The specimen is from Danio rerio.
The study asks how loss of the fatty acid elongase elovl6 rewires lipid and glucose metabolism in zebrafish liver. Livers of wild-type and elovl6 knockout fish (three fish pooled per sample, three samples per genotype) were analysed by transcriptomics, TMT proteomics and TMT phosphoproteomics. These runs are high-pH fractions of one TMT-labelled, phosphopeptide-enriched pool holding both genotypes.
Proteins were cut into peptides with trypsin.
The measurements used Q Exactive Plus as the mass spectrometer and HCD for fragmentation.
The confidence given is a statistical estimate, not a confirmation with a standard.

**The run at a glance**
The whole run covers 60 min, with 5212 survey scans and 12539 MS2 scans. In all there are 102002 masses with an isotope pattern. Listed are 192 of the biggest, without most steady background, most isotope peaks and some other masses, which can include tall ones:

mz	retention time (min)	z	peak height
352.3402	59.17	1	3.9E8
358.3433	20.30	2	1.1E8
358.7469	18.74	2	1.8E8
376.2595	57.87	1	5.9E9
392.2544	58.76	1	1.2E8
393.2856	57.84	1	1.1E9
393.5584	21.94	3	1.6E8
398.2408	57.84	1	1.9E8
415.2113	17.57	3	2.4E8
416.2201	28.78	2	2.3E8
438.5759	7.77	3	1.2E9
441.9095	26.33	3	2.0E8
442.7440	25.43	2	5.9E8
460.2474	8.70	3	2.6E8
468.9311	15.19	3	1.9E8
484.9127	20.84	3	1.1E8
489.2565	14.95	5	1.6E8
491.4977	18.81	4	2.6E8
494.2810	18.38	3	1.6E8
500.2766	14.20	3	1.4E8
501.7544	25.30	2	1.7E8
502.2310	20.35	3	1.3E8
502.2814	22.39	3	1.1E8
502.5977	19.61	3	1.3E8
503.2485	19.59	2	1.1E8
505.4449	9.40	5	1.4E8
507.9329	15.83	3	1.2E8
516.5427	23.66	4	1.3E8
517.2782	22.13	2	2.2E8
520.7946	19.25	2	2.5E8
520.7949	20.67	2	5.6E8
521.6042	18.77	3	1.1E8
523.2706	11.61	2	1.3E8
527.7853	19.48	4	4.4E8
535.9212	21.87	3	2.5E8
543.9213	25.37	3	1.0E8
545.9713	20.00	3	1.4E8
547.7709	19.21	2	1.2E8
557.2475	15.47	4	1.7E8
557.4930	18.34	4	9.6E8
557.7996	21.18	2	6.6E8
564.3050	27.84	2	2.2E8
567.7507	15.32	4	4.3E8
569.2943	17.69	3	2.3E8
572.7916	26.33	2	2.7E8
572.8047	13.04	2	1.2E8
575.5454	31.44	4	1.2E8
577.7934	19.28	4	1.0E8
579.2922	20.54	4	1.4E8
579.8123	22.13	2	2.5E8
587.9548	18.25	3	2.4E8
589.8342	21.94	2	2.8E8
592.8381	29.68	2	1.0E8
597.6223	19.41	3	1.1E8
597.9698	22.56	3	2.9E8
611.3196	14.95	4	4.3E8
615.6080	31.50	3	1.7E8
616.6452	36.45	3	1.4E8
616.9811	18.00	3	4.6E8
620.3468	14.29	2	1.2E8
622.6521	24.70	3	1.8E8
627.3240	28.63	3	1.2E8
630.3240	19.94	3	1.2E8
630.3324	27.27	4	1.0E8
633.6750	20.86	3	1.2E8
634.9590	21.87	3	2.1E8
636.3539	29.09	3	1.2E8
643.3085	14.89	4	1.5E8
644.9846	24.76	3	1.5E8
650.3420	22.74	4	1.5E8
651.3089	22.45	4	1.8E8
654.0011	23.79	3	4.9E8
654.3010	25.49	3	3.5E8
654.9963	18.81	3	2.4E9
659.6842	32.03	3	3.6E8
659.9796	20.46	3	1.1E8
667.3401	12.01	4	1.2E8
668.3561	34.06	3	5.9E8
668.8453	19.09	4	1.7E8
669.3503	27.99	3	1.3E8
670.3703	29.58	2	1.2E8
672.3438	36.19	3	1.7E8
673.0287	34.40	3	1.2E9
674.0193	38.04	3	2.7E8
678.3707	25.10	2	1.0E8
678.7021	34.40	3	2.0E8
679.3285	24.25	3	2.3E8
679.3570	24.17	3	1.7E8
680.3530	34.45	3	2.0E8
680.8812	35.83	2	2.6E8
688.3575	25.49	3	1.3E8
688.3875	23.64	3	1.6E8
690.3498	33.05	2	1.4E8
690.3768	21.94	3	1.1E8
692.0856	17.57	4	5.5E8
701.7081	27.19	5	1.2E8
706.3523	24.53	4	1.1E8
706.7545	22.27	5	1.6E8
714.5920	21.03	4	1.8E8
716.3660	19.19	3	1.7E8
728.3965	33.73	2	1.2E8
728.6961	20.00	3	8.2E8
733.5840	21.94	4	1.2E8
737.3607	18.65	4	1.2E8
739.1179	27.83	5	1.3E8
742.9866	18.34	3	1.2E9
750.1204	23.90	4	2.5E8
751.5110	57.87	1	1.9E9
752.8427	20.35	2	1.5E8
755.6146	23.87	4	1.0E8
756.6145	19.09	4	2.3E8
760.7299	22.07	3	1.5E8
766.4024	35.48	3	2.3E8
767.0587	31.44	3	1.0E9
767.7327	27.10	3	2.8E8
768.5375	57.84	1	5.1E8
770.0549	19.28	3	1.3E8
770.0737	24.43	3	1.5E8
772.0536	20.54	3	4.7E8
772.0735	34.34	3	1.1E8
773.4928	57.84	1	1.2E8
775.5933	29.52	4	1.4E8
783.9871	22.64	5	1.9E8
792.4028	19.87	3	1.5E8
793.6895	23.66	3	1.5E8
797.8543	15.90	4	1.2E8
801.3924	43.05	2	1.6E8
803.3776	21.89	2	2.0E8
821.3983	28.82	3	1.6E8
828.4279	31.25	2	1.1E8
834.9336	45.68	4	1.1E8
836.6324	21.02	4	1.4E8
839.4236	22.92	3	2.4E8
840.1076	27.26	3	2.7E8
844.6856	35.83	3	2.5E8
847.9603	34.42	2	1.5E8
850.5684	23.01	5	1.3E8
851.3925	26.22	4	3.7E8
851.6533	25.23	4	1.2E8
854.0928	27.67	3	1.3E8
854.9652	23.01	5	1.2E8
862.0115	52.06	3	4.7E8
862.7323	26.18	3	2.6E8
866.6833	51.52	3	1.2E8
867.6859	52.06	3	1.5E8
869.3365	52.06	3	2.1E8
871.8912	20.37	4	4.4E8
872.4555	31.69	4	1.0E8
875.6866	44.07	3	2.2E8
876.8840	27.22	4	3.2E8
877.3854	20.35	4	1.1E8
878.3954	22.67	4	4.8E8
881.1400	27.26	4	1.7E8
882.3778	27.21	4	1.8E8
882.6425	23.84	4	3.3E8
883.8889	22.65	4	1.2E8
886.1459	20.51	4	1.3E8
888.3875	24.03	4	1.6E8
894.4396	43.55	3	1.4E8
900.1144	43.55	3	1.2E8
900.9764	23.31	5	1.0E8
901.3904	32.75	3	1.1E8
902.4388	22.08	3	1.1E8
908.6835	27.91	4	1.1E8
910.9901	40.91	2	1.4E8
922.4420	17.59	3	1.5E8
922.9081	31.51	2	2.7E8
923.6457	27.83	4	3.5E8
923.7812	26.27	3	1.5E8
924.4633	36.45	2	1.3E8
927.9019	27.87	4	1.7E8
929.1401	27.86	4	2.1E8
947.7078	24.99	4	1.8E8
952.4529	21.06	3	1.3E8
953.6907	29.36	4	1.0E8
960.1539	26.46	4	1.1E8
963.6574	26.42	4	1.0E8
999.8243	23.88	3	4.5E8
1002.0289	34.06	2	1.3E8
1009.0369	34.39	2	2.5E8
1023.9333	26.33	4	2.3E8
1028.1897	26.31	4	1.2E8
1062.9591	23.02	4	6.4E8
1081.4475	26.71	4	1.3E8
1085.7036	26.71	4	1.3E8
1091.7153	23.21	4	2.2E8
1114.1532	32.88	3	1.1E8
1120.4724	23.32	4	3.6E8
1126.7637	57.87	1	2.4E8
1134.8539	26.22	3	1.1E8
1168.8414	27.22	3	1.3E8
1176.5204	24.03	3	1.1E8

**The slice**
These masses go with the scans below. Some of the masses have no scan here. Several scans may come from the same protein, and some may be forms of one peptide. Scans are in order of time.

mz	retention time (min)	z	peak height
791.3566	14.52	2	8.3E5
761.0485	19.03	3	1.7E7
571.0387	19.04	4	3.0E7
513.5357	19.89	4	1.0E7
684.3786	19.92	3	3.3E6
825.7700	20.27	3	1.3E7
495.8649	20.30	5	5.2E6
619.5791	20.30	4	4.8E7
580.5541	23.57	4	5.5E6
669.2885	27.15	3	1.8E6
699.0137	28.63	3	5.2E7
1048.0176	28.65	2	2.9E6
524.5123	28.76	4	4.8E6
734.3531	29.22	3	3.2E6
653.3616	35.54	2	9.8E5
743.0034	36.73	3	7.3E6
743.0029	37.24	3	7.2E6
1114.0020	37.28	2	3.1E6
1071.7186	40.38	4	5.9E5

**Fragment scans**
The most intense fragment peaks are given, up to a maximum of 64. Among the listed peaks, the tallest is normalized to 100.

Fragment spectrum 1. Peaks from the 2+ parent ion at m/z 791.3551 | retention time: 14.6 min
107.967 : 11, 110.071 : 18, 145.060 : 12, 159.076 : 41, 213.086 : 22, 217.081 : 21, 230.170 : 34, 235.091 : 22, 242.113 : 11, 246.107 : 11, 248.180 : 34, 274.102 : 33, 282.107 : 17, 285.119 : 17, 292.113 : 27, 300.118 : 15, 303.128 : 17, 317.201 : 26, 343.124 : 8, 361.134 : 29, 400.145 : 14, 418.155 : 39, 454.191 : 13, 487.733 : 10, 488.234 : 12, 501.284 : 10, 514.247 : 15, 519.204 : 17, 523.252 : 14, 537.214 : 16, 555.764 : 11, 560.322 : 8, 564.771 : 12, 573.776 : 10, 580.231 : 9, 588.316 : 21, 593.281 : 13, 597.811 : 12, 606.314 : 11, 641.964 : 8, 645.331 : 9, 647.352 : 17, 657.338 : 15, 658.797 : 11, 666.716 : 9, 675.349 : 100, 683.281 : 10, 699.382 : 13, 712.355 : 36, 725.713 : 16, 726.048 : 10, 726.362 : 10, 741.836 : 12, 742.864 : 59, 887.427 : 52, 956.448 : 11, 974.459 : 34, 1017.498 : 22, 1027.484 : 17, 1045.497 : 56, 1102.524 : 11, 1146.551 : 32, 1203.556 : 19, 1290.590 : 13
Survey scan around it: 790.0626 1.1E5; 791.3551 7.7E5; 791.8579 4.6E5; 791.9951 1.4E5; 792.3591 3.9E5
ID: (tmt)-SPSSSPDSATGSGTD
Confidence in the match: secure
Other candidates: n/a
Interpreted peaks:
675.349  b(5)
1045.497  b(9)
887.427  b(7)
159.076  int SA
418.155  y(5)-H2O
230.170  cleaved tag
974.459  b(8)
274.102  y(3)-H2O
1146.551  b(10)
361.134  y(4)-H2O
292.113  y(3)
317.201  b(1)
235.091  y(2)
1017.498  a(9)
213.086  int PD
217.081  y(2)-H2O
588.316  b(4)
1203.556  b(11)
647.352  a(5)
282.107  int SPD-H2O
1027.484  b(9)-H2O
519.204  y(6)-H2O
303.128  int TGSG
537.214  y(6)
657.338  b(5)-H2O
300.118  int SPD
1290.590  b(12)
145.060  int GS
956.448  b(8)-H2O
246.107  int TGS
501.284  b(3)
560.322  a(4)

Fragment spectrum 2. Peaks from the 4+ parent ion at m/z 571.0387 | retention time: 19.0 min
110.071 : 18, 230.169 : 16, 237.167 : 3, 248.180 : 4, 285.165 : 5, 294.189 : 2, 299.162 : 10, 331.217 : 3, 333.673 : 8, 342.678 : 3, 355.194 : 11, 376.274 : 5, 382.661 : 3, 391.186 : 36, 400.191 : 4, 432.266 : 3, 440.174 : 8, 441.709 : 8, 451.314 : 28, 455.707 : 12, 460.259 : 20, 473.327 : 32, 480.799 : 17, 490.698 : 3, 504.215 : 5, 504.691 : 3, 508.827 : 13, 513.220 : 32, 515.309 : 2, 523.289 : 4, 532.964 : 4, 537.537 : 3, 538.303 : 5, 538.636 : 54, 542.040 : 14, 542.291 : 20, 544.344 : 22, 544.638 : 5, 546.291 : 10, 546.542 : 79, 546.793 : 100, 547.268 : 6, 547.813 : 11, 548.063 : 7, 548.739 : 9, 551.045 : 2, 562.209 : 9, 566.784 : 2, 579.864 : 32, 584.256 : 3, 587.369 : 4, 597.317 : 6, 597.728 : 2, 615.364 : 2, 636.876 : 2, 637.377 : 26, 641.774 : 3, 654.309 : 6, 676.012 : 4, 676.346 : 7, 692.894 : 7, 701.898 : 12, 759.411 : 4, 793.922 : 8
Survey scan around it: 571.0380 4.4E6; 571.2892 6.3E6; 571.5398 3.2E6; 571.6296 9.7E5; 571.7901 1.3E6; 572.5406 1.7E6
ID: (tmt)-TEHS(ph)DEDAADK(tmt)APK(tmt)
Confidence in the match: secure
Other candidates: n/a
Interpreted peaks:
546.793  precursor-H3PO4++++ isotope
546.542  precursor-H3PO4++++
391.186  b(5)-H3PO4++
579.864  y(7)++
473.327  y(2)
513.220  b(7)-H3PO4++
451.314  y(4)++
637.377  y(8)++
544.344  y(6)++
460.259  b(2)
110.071  immonium H
230.169  cleaved tag
508.827  y(5)++
701.898  y(9)++
455.707  b(6)-H3PO4++
299.162  b(3)++
548.739  b(8)-H3PO4++
562.209  b(7)++
793.922  y(11)-H3PO4++
333.673  b(4)-H3PO4++
440.174  b(5)++
692.894  y(9)-H2O++
597.317  b(3)
376.274  y(1)
759.411  y(10)++
237.167  y(2)++
504.691  b(6)++
382.661  b(4)++
641.774  b(10)-H3PO4++
432.266  a(2)
584.256  b(9)-H3PO4++
331.217  b(1)
615.364  int AADK(tmt)
566.784  precursor-NH3++++
597.728  b(8)++

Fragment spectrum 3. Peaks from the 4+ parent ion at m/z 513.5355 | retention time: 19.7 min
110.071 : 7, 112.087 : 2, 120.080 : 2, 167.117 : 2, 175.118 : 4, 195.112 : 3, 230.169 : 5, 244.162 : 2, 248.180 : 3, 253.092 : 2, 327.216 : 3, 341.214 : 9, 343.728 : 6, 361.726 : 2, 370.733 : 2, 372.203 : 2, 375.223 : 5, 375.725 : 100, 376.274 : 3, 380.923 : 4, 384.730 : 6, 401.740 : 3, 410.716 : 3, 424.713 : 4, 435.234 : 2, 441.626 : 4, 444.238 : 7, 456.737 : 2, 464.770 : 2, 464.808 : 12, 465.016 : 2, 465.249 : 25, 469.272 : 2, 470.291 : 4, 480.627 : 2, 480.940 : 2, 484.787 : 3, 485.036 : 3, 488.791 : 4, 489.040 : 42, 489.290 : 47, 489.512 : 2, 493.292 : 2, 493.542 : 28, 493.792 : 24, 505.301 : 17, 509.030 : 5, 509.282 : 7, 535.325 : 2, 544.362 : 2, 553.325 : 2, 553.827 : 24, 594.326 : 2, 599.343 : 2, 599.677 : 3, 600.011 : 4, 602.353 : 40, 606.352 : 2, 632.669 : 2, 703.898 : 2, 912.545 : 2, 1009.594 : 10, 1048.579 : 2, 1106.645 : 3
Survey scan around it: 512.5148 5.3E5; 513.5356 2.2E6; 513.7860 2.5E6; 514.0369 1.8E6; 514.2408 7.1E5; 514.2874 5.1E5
ID: (tmt)-TRPPS(ph)PPPPEK(tmt)GPR
Confidence in the match: secure
Other candidates: n/a
Interpreted peaks:
375.725  b(5)-H3PO4++
489.290  precursor-H3PO4++++ isotope
489.040  precursor-H3PO4++++
602.353  y(9)++
553.827  y(8)++
505.301  y(7)++
1009.594  y(7)
341.214  b(4)++
509.282  precursor-NH3++++
343.728  y(4)++
509.030  precursor-H2O++++
230.169  cleaved tag
175.118  y(1)
470.291  b(2)-NH3
424.713  b(5)++
1106.645  y(8)
195.112  int PP
167.117  int PP-CO
912.545  y(6)
244.162  b(2)++
112.087  immonium R-NH3

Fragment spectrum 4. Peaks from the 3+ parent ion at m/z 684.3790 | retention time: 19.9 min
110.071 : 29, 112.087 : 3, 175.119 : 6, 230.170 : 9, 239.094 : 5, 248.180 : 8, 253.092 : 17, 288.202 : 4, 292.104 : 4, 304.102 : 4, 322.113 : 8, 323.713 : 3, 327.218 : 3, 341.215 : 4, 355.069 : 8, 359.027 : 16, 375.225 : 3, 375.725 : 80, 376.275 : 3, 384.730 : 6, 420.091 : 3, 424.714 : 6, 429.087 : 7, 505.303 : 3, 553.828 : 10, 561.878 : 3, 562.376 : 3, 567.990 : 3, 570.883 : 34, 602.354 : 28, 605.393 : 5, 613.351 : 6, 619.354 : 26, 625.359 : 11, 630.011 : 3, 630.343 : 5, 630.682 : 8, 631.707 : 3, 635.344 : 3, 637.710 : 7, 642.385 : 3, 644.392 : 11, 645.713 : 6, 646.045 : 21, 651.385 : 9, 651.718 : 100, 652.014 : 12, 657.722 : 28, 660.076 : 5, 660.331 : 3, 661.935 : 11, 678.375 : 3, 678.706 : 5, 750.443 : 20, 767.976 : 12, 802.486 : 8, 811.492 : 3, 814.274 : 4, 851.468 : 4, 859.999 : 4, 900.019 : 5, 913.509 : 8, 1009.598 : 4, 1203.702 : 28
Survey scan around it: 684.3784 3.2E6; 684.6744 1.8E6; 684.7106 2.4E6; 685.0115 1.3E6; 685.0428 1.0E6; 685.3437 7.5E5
The same neutral mass as scan 3, in a different charge state and at about the same time. The peaks in common include scan 3's b(4)++, b(5)++, y(1), y(7), y(7)++, y(8)++ and y(9)++.
ID: (tmt)-TRPPS(ph)PPPPEK(tmt)GPR
Confidence in the match: probable
Other candidates: n/a
Interpreted peaks:
651.718  precursor-H3PO4+++
375.725  b(5)-H3PO4++
602.354  y(9)++
1203.702  y(9)
750.443  b(5)-H3PO4
553.828  y(8)++
230.170  cleaved tag
424.714  b(5)++
175.119  y(1)
678.706  precursor-NH3+++
341.215  b(4)++
1009.598  y(7)
505.303  y(7)++
678.375  precursor-H2O+++
112.087  immonium R-NH3

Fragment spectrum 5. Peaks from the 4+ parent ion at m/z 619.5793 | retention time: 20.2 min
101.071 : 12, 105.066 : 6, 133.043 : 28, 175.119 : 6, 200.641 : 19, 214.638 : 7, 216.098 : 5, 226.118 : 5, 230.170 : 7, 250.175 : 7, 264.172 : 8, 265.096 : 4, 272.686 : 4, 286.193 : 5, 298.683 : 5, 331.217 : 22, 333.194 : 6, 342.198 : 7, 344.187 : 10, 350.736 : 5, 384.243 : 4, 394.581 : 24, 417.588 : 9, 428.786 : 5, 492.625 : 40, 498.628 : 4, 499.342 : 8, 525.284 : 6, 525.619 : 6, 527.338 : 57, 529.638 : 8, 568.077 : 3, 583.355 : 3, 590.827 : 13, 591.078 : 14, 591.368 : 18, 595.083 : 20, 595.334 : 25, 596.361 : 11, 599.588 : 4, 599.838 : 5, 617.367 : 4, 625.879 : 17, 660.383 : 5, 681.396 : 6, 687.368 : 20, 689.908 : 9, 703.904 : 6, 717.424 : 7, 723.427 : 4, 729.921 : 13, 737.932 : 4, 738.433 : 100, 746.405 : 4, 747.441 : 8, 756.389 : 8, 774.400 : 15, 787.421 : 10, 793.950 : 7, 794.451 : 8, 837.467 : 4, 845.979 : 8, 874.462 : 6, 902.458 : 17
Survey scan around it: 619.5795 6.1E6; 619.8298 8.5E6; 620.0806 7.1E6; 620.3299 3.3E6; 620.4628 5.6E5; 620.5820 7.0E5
ID: (tmt)-TPVC(cam)SQPQS(ph)PVERPAK(tmt)R
Confidence in the match: secure
Other candidates: n/a
Interpreted peaks:
738.433  y(11)-H3PO4++
527.338  b(3)
133.043  immonium C(cam)
595.334  precursor-H3PO4++++ isotope
394.581  y(8)+++
331.217  b(1)
595.083  precursor-H3PO4++++
687.368  b(4)
591.368  y(8)++
902.458  b(6)
625.879  y(9)-H3PO4++
774.400  b(5)
101.071  immonium Q
787.421  y(11)++
689.908  y(10)-H3PO4++
499.342  a(3)
756.389  b(5)-H2O
845.979  y(13)-H3PO4++
230.170  cleaved tag
175.119  y(1)
525.619  y(11)+++ isotope
525.284  y(11)+++
874.462  a(6)
350.736  y(4)++
286.193  y(5)+++
428.786  y(5)++
226.118  int QP
216.098  int SQ
746.405  a(5)

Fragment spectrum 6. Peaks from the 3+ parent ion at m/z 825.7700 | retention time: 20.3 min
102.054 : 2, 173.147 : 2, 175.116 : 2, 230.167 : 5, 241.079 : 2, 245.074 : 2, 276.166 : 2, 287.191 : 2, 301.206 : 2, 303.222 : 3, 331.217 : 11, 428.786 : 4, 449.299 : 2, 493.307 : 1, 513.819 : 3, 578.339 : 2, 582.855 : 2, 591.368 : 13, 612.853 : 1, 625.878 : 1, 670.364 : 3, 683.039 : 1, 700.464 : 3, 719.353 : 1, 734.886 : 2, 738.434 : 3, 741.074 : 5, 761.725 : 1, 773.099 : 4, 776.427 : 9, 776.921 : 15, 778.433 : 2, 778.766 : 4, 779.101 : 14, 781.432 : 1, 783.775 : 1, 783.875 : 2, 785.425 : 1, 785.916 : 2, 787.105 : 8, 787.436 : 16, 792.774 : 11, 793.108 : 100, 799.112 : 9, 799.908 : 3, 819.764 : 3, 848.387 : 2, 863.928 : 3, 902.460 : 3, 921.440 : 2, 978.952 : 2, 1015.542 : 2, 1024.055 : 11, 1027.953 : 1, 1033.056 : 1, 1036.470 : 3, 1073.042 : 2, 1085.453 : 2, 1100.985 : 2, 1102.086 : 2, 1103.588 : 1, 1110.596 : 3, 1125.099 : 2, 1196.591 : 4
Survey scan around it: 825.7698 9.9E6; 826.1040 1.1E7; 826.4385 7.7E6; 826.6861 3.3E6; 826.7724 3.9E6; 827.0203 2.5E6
Same neutral mass as scan 5, in a different charge state and at about the same time. The peaks in common include that scan's b(1), b(6), y(1), y(5)++ and y(8)++.
ID: (tmt)-TPVC(cam)SQPQS(ph)PVERPAK(tmt)R
Confidence in the match: secure
Other candidates: n/a
Interpreted peaks:
793.108  precursor-H3PO4+++
591.368  y(8)++
1024.055  y(16)-H3PO4++
331.217  b(1)
230.167  cleaved tag
428.786  y(5)++
1196.591  b(9)-H3PO4
303.222  a(1)
738.434  y(11)-H3PO4++
902.460  b(6)
700.464  y(4)
819.764  precursor-H2O+++
102.054  immonium E
175.116  y(1)
1073.042  y(16)++
582.855  y(8)-NH3++
493.307  y(6)++
625.878  y(9)-H3PO4++

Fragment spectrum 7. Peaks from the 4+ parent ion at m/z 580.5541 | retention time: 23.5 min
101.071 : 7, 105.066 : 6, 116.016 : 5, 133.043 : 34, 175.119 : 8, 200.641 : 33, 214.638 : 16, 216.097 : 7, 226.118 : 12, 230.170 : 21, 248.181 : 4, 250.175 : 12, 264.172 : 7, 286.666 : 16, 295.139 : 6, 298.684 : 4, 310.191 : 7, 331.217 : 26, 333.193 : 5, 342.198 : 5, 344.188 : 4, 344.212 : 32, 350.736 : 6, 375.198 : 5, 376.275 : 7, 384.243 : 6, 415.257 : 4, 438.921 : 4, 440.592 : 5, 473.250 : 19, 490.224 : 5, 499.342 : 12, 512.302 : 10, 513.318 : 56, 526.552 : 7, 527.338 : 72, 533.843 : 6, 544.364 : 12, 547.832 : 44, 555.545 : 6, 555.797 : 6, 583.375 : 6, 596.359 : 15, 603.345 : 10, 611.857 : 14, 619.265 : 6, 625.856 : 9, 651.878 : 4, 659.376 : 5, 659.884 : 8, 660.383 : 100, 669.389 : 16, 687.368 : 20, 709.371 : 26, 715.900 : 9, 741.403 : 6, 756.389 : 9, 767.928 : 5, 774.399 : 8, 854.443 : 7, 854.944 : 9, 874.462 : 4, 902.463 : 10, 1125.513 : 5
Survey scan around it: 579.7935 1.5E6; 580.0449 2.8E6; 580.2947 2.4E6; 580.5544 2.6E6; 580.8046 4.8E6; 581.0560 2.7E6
Compared with scan 5, this peptide measures about 156.10 Da lighter. Recurring here: scan 5's b(1), b(3), b(4), b(5) and b(6). Shifted by that mass, divided by the ion's charge: that scan's y(5)++ to 350.736 (y(4)++ here), y(8)++ to 513.318 (y(7)++ here), y(11)++ to 709.371 (y(10)++ here), y(11)+++ to 473.250 (y(10)+++ here).
ID: (tmt)-TPVC(cam)SQPQS(ph)PVERPAK(tmt)
Confidence in the match: secure
Other candidates: n/a
Interpreted peaks:
660.383  y(10)-H3PO4++
527.338  b(3)
513.318  y(7)++
547.832  y(8)-H3PO4++
133.043  immonium C(cam)
709.371  y(10)++
331.217  b(1)
230.170  cleaved tag
687.368  b(4)
473.250  y(10)+++
611.857  y(9)-H3PO4++
499.342  a(3)
544.364  y(3)
226.118  int QP
902.463  b(6)
756.389  b(5)-H2O
774.399  b(5)
376.275  y(1)
264.172  y(3)-NH3++
216.097  int SQ
101.071  immonium Q
350.736  y(4)++
659.376  a(4)
767.928  y(12)-H3PO4++
415.257  y(5)++
874.462  a(6)

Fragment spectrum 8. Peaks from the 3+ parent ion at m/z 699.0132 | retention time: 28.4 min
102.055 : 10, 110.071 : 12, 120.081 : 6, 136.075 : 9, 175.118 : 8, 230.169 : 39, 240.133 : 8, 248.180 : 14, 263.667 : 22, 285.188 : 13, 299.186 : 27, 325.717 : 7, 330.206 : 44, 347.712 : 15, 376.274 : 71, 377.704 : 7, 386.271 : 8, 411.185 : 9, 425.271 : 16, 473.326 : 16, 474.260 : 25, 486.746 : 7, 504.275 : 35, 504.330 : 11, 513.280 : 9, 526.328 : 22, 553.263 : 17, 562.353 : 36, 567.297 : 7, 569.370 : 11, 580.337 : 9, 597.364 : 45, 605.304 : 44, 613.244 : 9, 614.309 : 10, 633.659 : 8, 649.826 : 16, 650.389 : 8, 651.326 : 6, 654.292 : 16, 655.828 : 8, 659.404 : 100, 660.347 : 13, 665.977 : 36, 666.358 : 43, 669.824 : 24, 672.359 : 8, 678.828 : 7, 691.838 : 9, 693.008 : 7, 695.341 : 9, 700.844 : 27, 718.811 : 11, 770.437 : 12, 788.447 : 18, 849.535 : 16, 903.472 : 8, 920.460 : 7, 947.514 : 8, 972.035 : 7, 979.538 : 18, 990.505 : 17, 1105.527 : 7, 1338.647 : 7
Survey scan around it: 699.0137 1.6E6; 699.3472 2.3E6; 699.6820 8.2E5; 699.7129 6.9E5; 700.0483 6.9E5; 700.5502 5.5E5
ID: (tmt)-RAS(ph)APPTDSDEPWK(tmt)
Confidence in the match: secure
Other candidates: n/a
Interpreted peaks:
659.404  y(3)
376.274  y(1)
597.364  b(4)-H3PO4
330.206  y(3)++
605.304  b(10)-H3PO4++
230.169  cleaved tag
562.353  y(2)
504.275  b(8)-H3PO4++
299.186  b(4)-H3PO4++
700.844  y(10)++
669.824  b(11)-H3PO4++
526.328  b(3)-H3PO4
263.667  b(3)-H3PO4++
788.447  y(4)
553.263  b(8)++
654.292  b(10)++
347.712  b(5)-H3PO4++
770.437  y(4)-H2O
718.811  b(11)++
102.055  immonium E
695.341  b(4)
613.244  int PPTDSD
411.185  int PPTD
691.838  y(10)-H2O++
386.271  b(1)
903.472  y(5)
486.746  b(7)-H2O++
693.008  precursor-H2O+++
1105.527  b(8)
1338.647  b(11)-H3PO4

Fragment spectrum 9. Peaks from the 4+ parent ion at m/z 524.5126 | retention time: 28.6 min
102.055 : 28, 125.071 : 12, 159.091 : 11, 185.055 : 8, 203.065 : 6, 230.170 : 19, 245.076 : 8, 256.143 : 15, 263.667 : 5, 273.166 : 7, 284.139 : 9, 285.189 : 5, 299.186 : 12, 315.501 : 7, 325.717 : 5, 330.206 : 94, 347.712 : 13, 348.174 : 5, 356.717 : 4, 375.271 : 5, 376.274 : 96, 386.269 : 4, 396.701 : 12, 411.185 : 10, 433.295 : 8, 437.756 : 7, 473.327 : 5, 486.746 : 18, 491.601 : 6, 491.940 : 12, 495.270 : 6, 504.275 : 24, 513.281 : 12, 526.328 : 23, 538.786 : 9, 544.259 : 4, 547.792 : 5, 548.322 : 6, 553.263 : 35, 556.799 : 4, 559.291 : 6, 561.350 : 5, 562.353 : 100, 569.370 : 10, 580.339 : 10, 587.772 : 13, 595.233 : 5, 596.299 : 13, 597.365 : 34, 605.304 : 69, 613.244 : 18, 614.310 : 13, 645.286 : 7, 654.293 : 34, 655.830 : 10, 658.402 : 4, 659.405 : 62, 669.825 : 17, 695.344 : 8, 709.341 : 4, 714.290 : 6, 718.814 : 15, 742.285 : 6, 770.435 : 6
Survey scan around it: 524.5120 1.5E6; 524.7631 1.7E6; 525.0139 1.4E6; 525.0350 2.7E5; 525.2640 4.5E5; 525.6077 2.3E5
Same neutral mass as scan 8, at another charge and at about the same time. Shared peaks include that scan's b(4), b(8)++, b(10)++, b(11)++, y(1), y(2), y(3) and y(3)++.
ID: (tmt)-RAS(ph)APPTDSDEPWK(tmt)
Confidence in the match: secure
Other candidates: n/a
Interpreted peaks:
562.353  y(2)
376.274  y(1)
330.206  y(3)++
605.304  b(10)-H3PO4++
659.405  y(3)
553.263  b(8)++
654.293  b(10)++
597.365  b(4)-H3PO4
102.055  immonium E
504.275  b(8)-H3PO4++
526.328  b(3)-H3PO4
230.170  cleaved tag
486.746  b(7)-H2O++
613.244  int PPTDSD
669.825  b(11)-H3PO4++
256.143  int PW-CO
718.814  b(11)++
347.712  b(5)-H3PO4++
587.772  b(9)-H2O++
396.701  b(5)++
299.186  b(4)-H3PO4++
159.091  immonium W
411.185  int PPTD
284.139  int PW
245.076  int DE
185.055  int DS-H2O
695.344  b(4)
645.286  b(10)-H2O++
273.166  y(2)-NH3++
203.065  int DS
770.435  y(4)-H2O
547.792  b(9)-H3PO4++
348.174  b(4)++
263.667  b(3)-H3PO4++
544.259  b(8)-H2O++
386.269  b(1)

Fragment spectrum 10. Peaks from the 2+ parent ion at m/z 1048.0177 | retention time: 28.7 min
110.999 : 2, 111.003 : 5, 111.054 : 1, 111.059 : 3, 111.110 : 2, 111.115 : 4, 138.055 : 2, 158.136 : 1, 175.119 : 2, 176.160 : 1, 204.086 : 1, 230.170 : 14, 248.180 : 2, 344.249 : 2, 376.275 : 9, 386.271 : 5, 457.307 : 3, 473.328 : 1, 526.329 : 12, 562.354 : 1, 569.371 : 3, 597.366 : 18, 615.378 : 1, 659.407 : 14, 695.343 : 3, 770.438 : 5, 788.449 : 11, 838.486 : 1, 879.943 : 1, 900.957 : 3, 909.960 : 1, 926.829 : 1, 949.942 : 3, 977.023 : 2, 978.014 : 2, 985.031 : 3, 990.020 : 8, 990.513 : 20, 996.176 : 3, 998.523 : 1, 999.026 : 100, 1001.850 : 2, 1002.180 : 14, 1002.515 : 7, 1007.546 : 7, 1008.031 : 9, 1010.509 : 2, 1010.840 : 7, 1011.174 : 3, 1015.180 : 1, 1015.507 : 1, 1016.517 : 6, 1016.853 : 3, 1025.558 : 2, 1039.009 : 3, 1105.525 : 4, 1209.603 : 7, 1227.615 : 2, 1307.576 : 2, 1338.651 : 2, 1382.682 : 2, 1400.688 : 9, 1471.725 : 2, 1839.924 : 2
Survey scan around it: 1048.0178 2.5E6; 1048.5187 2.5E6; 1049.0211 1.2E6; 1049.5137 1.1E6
The same neutral mass as scan 9, at another charge and at about the same time. Recurring here: scan 9's b(1), b(4), y(1), y(2) and y(3).
ID: (tmt)-RAS(ph)APPTDSDEPWK(tmt)
Confidence in the match: secure
Other candidates: n/a
Interpreted peaks:
999.026  precursor-H3PO4++
597.366  b(4)-H3PO4
659.407  y(3)
230.170  cleaved tag
526.329  b(3)-H3PO4
788.449  y(4)
1400.688  y(10)
376.275  y(1)
1007.546  b(8)-H3PO4
1209.603  b(10)-H3PO4
770.438  y(4)-H2O
386.271  b(1)
1105.525  b(8)
695.343  b(4)
1039.009  precursor-H2O++
457.307  b(2)
1471.725  y(11)
1307.576  b(10)
1338.651  b(11)-H3PO4
1382.682  y(10)-H2O
562.354  y(2)

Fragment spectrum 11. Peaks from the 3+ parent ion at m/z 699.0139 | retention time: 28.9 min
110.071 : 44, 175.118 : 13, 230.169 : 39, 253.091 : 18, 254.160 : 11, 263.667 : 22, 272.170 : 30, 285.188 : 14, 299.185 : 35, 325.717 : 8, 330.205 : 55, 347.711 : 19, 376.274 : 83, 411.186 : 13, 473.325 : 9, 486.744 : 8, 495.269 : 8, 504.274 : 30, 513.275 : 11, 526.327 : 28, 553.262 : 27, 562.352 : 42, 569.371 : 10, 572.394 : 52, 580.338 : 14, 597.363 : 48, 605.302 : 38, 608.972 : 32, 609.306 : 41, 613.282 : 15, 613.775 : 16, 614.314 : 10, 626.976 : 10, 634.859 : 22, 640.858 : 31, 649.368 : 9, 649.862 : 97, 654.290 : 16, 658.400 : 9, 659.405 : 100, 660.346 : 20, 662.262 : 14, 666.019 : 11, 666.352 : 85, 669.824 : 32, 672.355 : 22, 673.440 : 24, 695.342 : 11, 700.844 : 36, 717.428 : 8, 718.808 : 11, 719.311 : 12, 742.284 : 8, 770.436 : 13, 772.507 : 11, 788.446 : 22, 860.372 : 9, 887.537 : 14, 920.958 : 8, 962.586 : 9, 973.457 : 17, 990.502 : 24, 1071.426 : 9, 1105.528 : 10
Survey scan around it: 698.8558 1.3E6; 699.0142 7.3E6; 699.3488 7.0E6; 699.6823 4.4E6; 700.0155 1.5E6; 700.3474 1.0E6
The same neutral mass as scan 10, in a different charge state and at about the same time. Shared peaks include scan 10's b(4), b(8), y(1), y(2), y(3) and y(4).
ID: (tmt)-RAS(ph)APPTDSDEPWK(tmt)
Confidence in the match: secure
Other candidates: n/a
Interpreted peaks:
659.405  y(3)
666.352  precursor-H3PO4+++
376.274  y(1)
330.205  y(3)++
597.363  b(4)-H3PO4
562.352  y(2)
230.169  cleaved tag
605.302  b(10)-H3PO4++
700.844  y(10)++
299.185  b(4)-H3PO4++
669.824  b(11)-H3PO4++
504.274  b(8)-H3PO4++
526.327  b(3)-H3PO4
553.262  b(8)++
788.446  y(4)
263.667  b(3)-H3PO4++
347.711  b(5)-H3PO4++
973.457  b(7)-NH3
654.290  b(10)++
411.186  int PPTD
770.436  y(4)-H2O
719.311  b(11)++ isotope
718.808  b(11)++
695.342  b(4)
1105.528  b(8)
860.372  b(13)++
486.744  b(7)-H2O++

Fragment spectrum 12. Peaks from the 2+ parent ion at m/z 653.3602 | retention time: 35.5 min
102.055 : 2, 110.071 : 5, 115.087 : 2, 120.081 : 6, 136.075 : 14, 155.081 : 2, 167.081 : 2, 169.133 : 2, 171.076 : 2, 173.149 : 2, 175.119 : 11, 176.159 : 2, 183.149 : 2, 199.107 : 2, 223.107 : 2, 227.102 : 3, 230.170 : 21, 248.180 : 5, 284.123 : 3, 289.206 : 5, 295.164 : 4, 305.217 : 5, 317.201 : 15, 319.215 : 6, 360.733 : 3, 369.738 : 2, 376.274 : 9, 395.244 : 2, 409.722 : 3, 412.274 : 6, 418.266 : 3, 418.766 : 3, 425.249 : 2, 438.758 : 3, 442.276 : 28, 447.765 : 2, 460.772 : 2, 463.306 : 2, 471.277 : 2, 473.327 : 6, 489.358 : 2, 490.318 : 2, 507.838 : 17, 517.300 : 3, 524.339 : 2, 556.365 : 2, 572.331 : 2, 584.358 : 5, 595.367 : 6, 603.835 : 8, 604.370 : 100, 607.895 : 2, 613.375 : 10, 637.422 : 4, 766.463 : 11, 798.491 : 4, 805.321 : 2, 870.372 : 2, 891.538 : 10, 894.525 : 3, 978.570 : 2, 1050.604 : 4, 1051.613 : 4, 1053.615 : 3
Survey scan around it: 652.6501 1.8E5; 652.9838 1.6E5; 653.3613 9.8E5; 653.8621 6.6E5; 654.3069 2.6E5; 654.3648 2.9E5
ID: (tmt)-SPGILS(ph)PGIR
Confidence in the match: secure
Other candidates: n/a
Interpreted peaks:
604.370  precursor-H3PO4++
442.276  y(4)
230.170  cleaved tag
317.201  b(1)
175.119  y(1)
766.463  b(6)-H3PO4
891.538  y(9)-H3PO4
584.358  b(4)
289.206  a(1)
155.081  int PG
425.249  y(4)-NH3
556.365  a(4)
471.277  b(3)

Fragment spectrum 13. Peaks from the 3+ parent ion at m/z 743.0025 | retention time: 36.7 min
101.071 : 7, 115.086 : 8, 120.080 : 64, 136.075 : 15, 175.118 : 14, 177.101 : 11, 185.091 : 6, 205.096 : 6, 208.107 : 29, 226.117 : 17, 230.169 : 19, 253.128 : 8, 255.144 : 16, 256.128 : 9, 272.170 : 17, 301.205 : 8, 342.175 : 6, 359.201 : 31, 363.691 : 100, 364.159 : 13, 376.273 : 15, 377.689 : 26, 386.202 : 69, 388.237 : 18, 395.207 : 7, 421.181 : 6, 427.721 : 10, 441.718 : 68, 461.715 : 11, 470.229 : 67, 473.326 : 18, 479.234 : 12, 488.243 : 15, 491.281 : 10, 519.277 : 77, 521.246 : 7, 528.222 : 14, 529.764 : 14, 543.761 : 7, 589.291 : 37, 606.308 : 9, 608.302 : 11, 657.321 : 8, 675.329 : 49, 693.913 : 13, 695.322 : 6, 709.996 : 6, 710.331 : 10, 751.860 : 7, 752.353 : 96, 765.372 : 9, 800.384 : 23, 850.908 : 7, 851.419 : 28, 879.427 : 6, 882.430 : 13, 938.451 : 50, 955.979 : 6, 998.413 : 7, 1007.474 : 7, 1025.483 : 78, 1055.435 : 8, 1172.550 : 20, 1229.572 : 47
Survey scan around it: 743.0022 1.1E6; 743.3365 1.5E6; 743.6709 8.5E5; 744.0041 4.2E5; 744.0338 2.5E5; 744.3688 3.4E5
ID: (tmt)-ASMSS(ph)PQGFSSVYTESPR
Confidence in the match: secure
Other candidates: n/a
Interpreted peaks:
752.353  y(6)
1025.483  y(9)
519.277  b(3)
470.229  y(4)-H2O
120.080  immonium F
938.451  y(8)
675.329  b(5)-H3PO4
1229.572  y(11)
589.291  y(5)
359.201  y(3)
851.419  y(7)
1172.550  y(10)
230.169  cleaved tag
388.237  b(2)
226.117  int PQ
272.170  y(2)
255.144  y(2)-NH3
136.075  immonium Y
488.243  y(4)
175.118  y(1)
177.101  int GF-CO
491.281  a(3)
606.308  b(4)
1055.435  b(8)
301.205  b(1)
998.413  b(7)
1007.474  y(9)-H2O
101.071  immonium Q
205.096  int GF
342.175  y(3)-NH3
185.091  int SP

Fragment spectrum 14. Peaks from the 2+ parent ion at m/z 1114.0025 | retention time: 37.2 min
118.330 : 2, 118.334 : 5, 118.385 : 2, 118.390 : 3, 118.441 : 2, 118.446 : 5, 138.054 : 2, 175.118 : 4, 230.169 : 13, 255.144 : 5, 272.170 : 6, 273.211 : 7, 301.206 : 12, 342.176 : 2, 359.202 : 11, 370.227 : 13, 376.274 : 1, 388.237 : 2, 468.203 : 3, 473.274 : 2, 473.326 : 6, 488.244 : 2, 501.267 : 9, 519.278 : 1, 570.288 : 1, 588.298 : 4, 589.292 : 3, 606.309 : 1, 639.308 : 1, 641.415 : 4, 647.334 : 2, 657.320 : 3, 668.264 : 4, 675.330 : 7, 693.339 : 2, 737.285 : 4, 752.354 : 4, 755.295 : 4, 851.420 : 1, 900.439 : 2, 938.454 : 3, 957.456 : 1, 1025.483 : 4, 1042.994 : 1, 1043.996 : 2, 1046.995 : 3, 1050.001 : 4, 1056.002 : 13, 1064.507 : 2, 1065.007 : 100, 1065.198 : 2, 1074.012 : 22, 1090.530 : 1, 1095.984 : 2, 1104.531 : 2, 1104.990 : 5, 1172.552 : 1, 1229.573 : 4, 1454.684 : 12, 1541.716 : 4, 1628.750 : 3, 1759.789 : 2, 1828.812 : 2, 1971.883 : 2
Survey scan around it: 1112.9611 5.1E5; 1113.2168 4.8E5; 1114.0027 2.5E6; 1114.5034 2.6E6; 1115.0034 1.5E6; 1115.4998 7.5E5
The same neutral mass as scan 13, in a different charge state. A modification may sit on another residue here, which would move the fragments between the two sites. Recurring here: that scan's y(4), y(5), y(6), y(7), y(8), y(9), y(10) and y(11).
ID: (tmt)-AS(ph)MSSPQGFSSVYTESPR
Confidence in the match: secure
Other candidates: n/a
Interpreted peaks:
1065.007  precursor-H3PO4++
370.227  b(2)-H3PO4
230.169  cleaved tag
1454.684  y(13)
301.206  b(1)
359.202  y(3)
501.267  b(3)-H3PO4
273.211  a(1)
675.330  b(5)-H3PO4
272.170  y(2)
255.144  y(2)-NH3
1104.990  precursor-H2O++
1229.573  y(11)
752.354  y(6)
668.264  b(4)-H2O
1541.716  y(14)
755.295  b(5)-H2O
1025.483  y(9)
588.298  b(4)-H3PO4
175.118  y(1)
589.292  y(5)
1628.750  y(15)
468.203  b(2)
938.454  y(8)
1759.789  y(16)
342.176  y(3)-NH3
900.439  b(7)-H3PO4
1828.812  y(17)-H3PO4
488.244  y(4)
1104.531  b(9)-H3PO4
1172.552  y(10)
851.420  y(7)
957.456  b(8)-H3PO4

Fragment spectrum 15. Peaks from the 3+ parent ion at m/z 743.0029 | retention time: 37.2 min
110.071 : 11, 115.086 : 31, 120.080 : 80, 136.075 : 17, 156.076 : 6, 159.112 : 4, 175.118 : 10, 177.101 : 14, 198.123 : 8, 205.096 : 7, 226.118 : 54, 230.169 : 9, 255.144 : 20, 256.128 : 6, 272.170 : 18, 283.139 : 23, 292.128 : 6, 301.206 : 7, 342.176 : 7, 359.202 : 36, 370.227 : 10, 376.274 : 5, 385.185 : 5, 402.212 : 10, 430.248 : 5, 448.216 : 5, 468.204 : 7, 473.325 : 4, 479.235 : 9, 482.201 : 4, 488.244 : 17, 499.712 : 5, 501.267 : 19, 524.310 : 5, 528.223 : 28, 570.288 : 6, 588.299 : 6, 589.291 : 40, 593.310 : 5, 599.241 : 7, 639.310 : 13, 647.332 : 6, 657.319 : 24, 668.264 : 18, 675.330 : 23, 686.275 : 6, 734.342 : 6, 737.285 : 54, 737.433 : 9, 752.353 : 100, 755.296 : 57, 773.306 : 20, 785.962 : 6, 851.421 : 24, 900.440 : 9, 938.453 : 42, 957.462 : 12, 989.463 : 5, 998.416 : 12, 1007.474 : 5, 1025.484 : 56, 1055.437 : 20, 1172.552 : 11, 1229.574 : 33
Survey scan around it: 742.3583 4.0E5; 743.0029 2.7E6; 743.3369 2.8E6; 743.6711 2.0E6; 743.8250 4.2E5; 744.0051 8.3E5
Same precursor as scan 13. A modification may sit on another residue here, which would move the fragments between the two sites. The peaks in common include that scan's y(4), y(5), y(6), y(7), y(8), y(9), y(10) and y(11).
ID: (tmt)-AS(ph)MSSPQGFSSVYTESPR
Confidence in the match: secure
Other candidates: n/a
Interpreted peaks:
752.353  y(6)
120.080  immonium F
755.296  b(5)-H2O
1025.484  y(9)
226.118  int PQ
938.453  y(8)
589.291  y(5)
359.202  y(3)
1229.574  y(11)
851.421  y(7)
675.330  b(5)-H3PO4
283.139  int PQG
1055.437  b(8)
773.306  b(5)
255.144  y(2)-NH3
501.267  b(3)-H3PO4
272.170  y(2)
668.264  b(4)-H2O
136.075  immonium Y
488.244  y(4)
177.101  int GF-CO
957.462  b(8)-H3PO4
998.416  b(7)
1172.552  y(10)
175.118  y(1)
370.227  b(2)-H3PO4
900.440  b(7)-H3PO4
230.169  cleaved tag
198.123  int PQ-CO
205.096  int GF
468.204  b(2)
599.241  b(3)
301.206  b(1)
342.176  y(3)-NH3
588.299  b(4)-H3PO4
686.275  b(4)
292.128  int GFS
734.342  y(6)-H2O
1007.474  y(9)-H2O

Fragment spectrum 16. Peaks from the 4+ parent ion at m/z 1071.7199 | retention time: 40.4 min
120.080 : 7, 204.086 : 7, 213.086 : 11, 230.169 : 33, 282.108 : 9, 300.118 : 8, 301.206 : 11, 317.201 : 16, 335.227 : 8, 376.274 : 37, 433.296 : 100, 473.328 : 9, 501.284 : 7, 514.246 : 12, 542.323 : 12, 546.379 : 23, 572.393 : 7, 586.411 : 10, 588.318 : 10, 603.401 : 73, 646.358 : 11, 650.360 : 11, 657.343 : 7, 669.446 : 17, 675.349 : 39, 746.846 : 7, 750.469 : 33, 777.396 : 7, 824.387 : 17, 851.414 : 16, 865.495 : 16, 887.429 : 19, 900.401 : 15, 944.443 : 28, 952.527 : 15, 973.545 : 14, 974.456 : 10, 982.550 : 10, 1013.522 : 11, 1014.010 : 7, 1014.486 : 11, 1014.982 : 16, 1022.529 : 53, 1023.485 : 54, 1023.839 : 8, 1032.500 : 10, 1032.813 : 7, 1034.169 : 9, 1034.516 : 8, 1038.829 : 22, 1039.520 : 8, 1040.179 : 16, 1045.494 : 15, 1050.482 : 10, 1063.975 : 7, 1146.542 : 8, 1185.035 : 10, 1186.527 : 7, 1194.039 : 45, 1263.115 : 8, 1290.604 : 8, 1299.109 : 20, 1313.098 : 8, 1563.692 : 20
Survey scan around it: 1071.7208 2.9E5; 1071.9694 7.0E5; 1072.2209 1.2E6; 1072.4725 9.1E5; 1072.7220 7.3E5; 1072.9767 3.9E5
Relative to scan 1, the neutral mass is about 2702.15 Da heavier. Shared peaks include that scan's b(3), b(4), b(5), b(7), b(8), b(9), b(10) and b(12).
ID: (tmt)-SPSSSPDSATGSGTDPARPDTGEPLGGGS(ph)DS(ph)DSDFGLGK(tmt)
Confidence in the match: favoured
Other candidates: (tmt)-SPSSSPDSATGSGTDPARPDTGEPLGGGS(ph)DSDS(ph)DFGLGK(tmt) (outside chance); (tmt)-SPSSSPDSATGSGTDPARPDTGEPLGGGSDS(ph)DS(ph)DFGLGK(tmt) (outside chance)
The site of the modification is ambiguous.
Interpreted peaks for the first candidate:
433.296  y(2)
603.401  y(4)
1194.039  b(23)++
675.349  b(5)
376.274  y(1)
750.469  y(5)
230.169  cleaved tag
944.443  b(18)++
546.379  y(3)
1299.109  b(25)++
1563.692  b(15)
887.429  b(7)
865.495  y(6)
317.201  b(1)
900.401  y(16)-H3PO4++
952.527  y(7)
1045.494  b(9)
213.086  int PD
1050.482  b(20)++
588.318  b(4)
1185.035  b(23)-H2O++
974.456  b(8)
282.108  int SPD-H2O
300.118  int SPD
1146.542  b(10)
1290.604  b(12)
120.080  immonium F
501.284  b(3)
657.343  b(5)-H2O

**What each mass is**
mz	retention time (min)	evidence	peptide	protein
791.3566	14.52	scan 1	(tmt)-SPSSSPDSATGSGTD	acbd6
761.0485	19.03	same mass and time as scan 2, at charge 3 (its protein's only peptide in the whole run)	(tmt)-TEHS(ph)DEDAADK(tmt)APK(tmt)	reep2 (rests on one peptide)
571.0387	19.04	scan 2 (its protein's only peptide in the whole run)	(tmt)-TEHS(ph)DEDAADK(tmt)APK(tmt)	reep2 (rests on one peptide)
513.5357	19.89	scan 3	(tmt)-TRPPS(ph)PPPPEK(tmt)GPR	cdk13
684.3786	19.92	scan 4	(tmt)-TRPPS(ph)PPPPEK(tmt)GPR	cdk13
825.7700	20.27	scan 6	(tmt)-TPVC(cam)SQPQS(ph)PVERPAK(tmt)R	cdk13
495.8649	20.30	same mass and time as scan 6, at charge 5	(tmt)-TPVC(cam)SQPQS(ph)PVERPAK(tmt)R	cdk13
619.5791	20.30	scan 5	(tmt)-TPVC(cam)SQPQS(ph)PVERPAK(tmt)R	cdk13
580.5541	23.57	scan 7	(tmt)-TPVC(cam)SQPQS(ph)PVERPAK(tmt)	cdk13
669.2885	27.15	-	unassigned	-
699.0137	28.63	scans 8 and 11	(tmt)-RAS(ph)APPTDSDEPWK(tmt)	hspb8
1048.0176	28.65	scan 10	(tmt)-RAS(ph)APPTDSDEPWK(tmt)	hspb8
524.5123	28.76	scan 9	(tmt)-RAS(ph)APPTDSDEPWK(tmt)	hspb8
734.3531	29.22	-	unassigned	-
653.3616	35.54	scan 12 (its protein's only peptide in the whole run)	(tmt)-SPGILS(ph)PGIR	cttnbp2nlb (rests on one peptide)
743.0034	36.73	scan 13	(tmt)-ASMSS(ph)PQGFSSVYTESPR	hspb8
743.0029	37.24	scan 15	(tmt)-AS(ph)MSSPQGFSSVYTESPR	hspb8
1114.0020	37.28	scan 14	(tmt)-AS(ph)MSSPQGFSSVYTESPR	hspb8
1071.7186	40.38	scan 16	(tmt)-SPSSSPDSATGSGTDPARPDTGEPLGGGS(ph)DS(ph)DSDFGLGK(tmt) (site uncertain)	acbd6

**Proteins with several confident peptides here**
- Scans 1 and 16: 2 peptides of Acyl-CoA-binding domain-containing protein 6 (acbd6, Q4V8X4). These scans cover residues 5-43 of its 300 residues.
- Scans 3, 4, 5, 6 and 7: 3 peptides of Cyclin-dependent kinase 13 (cdk13, E7F092). These scans cover residues 431-461 of its 1289 residues.
- Scans 8, 9, 10, 11, 13, 14 and 15: 2 peptides of Heat shock protein beta-8 (hspb8, Q6PFS1). These scans cover residues 74-105 of its 216 residues.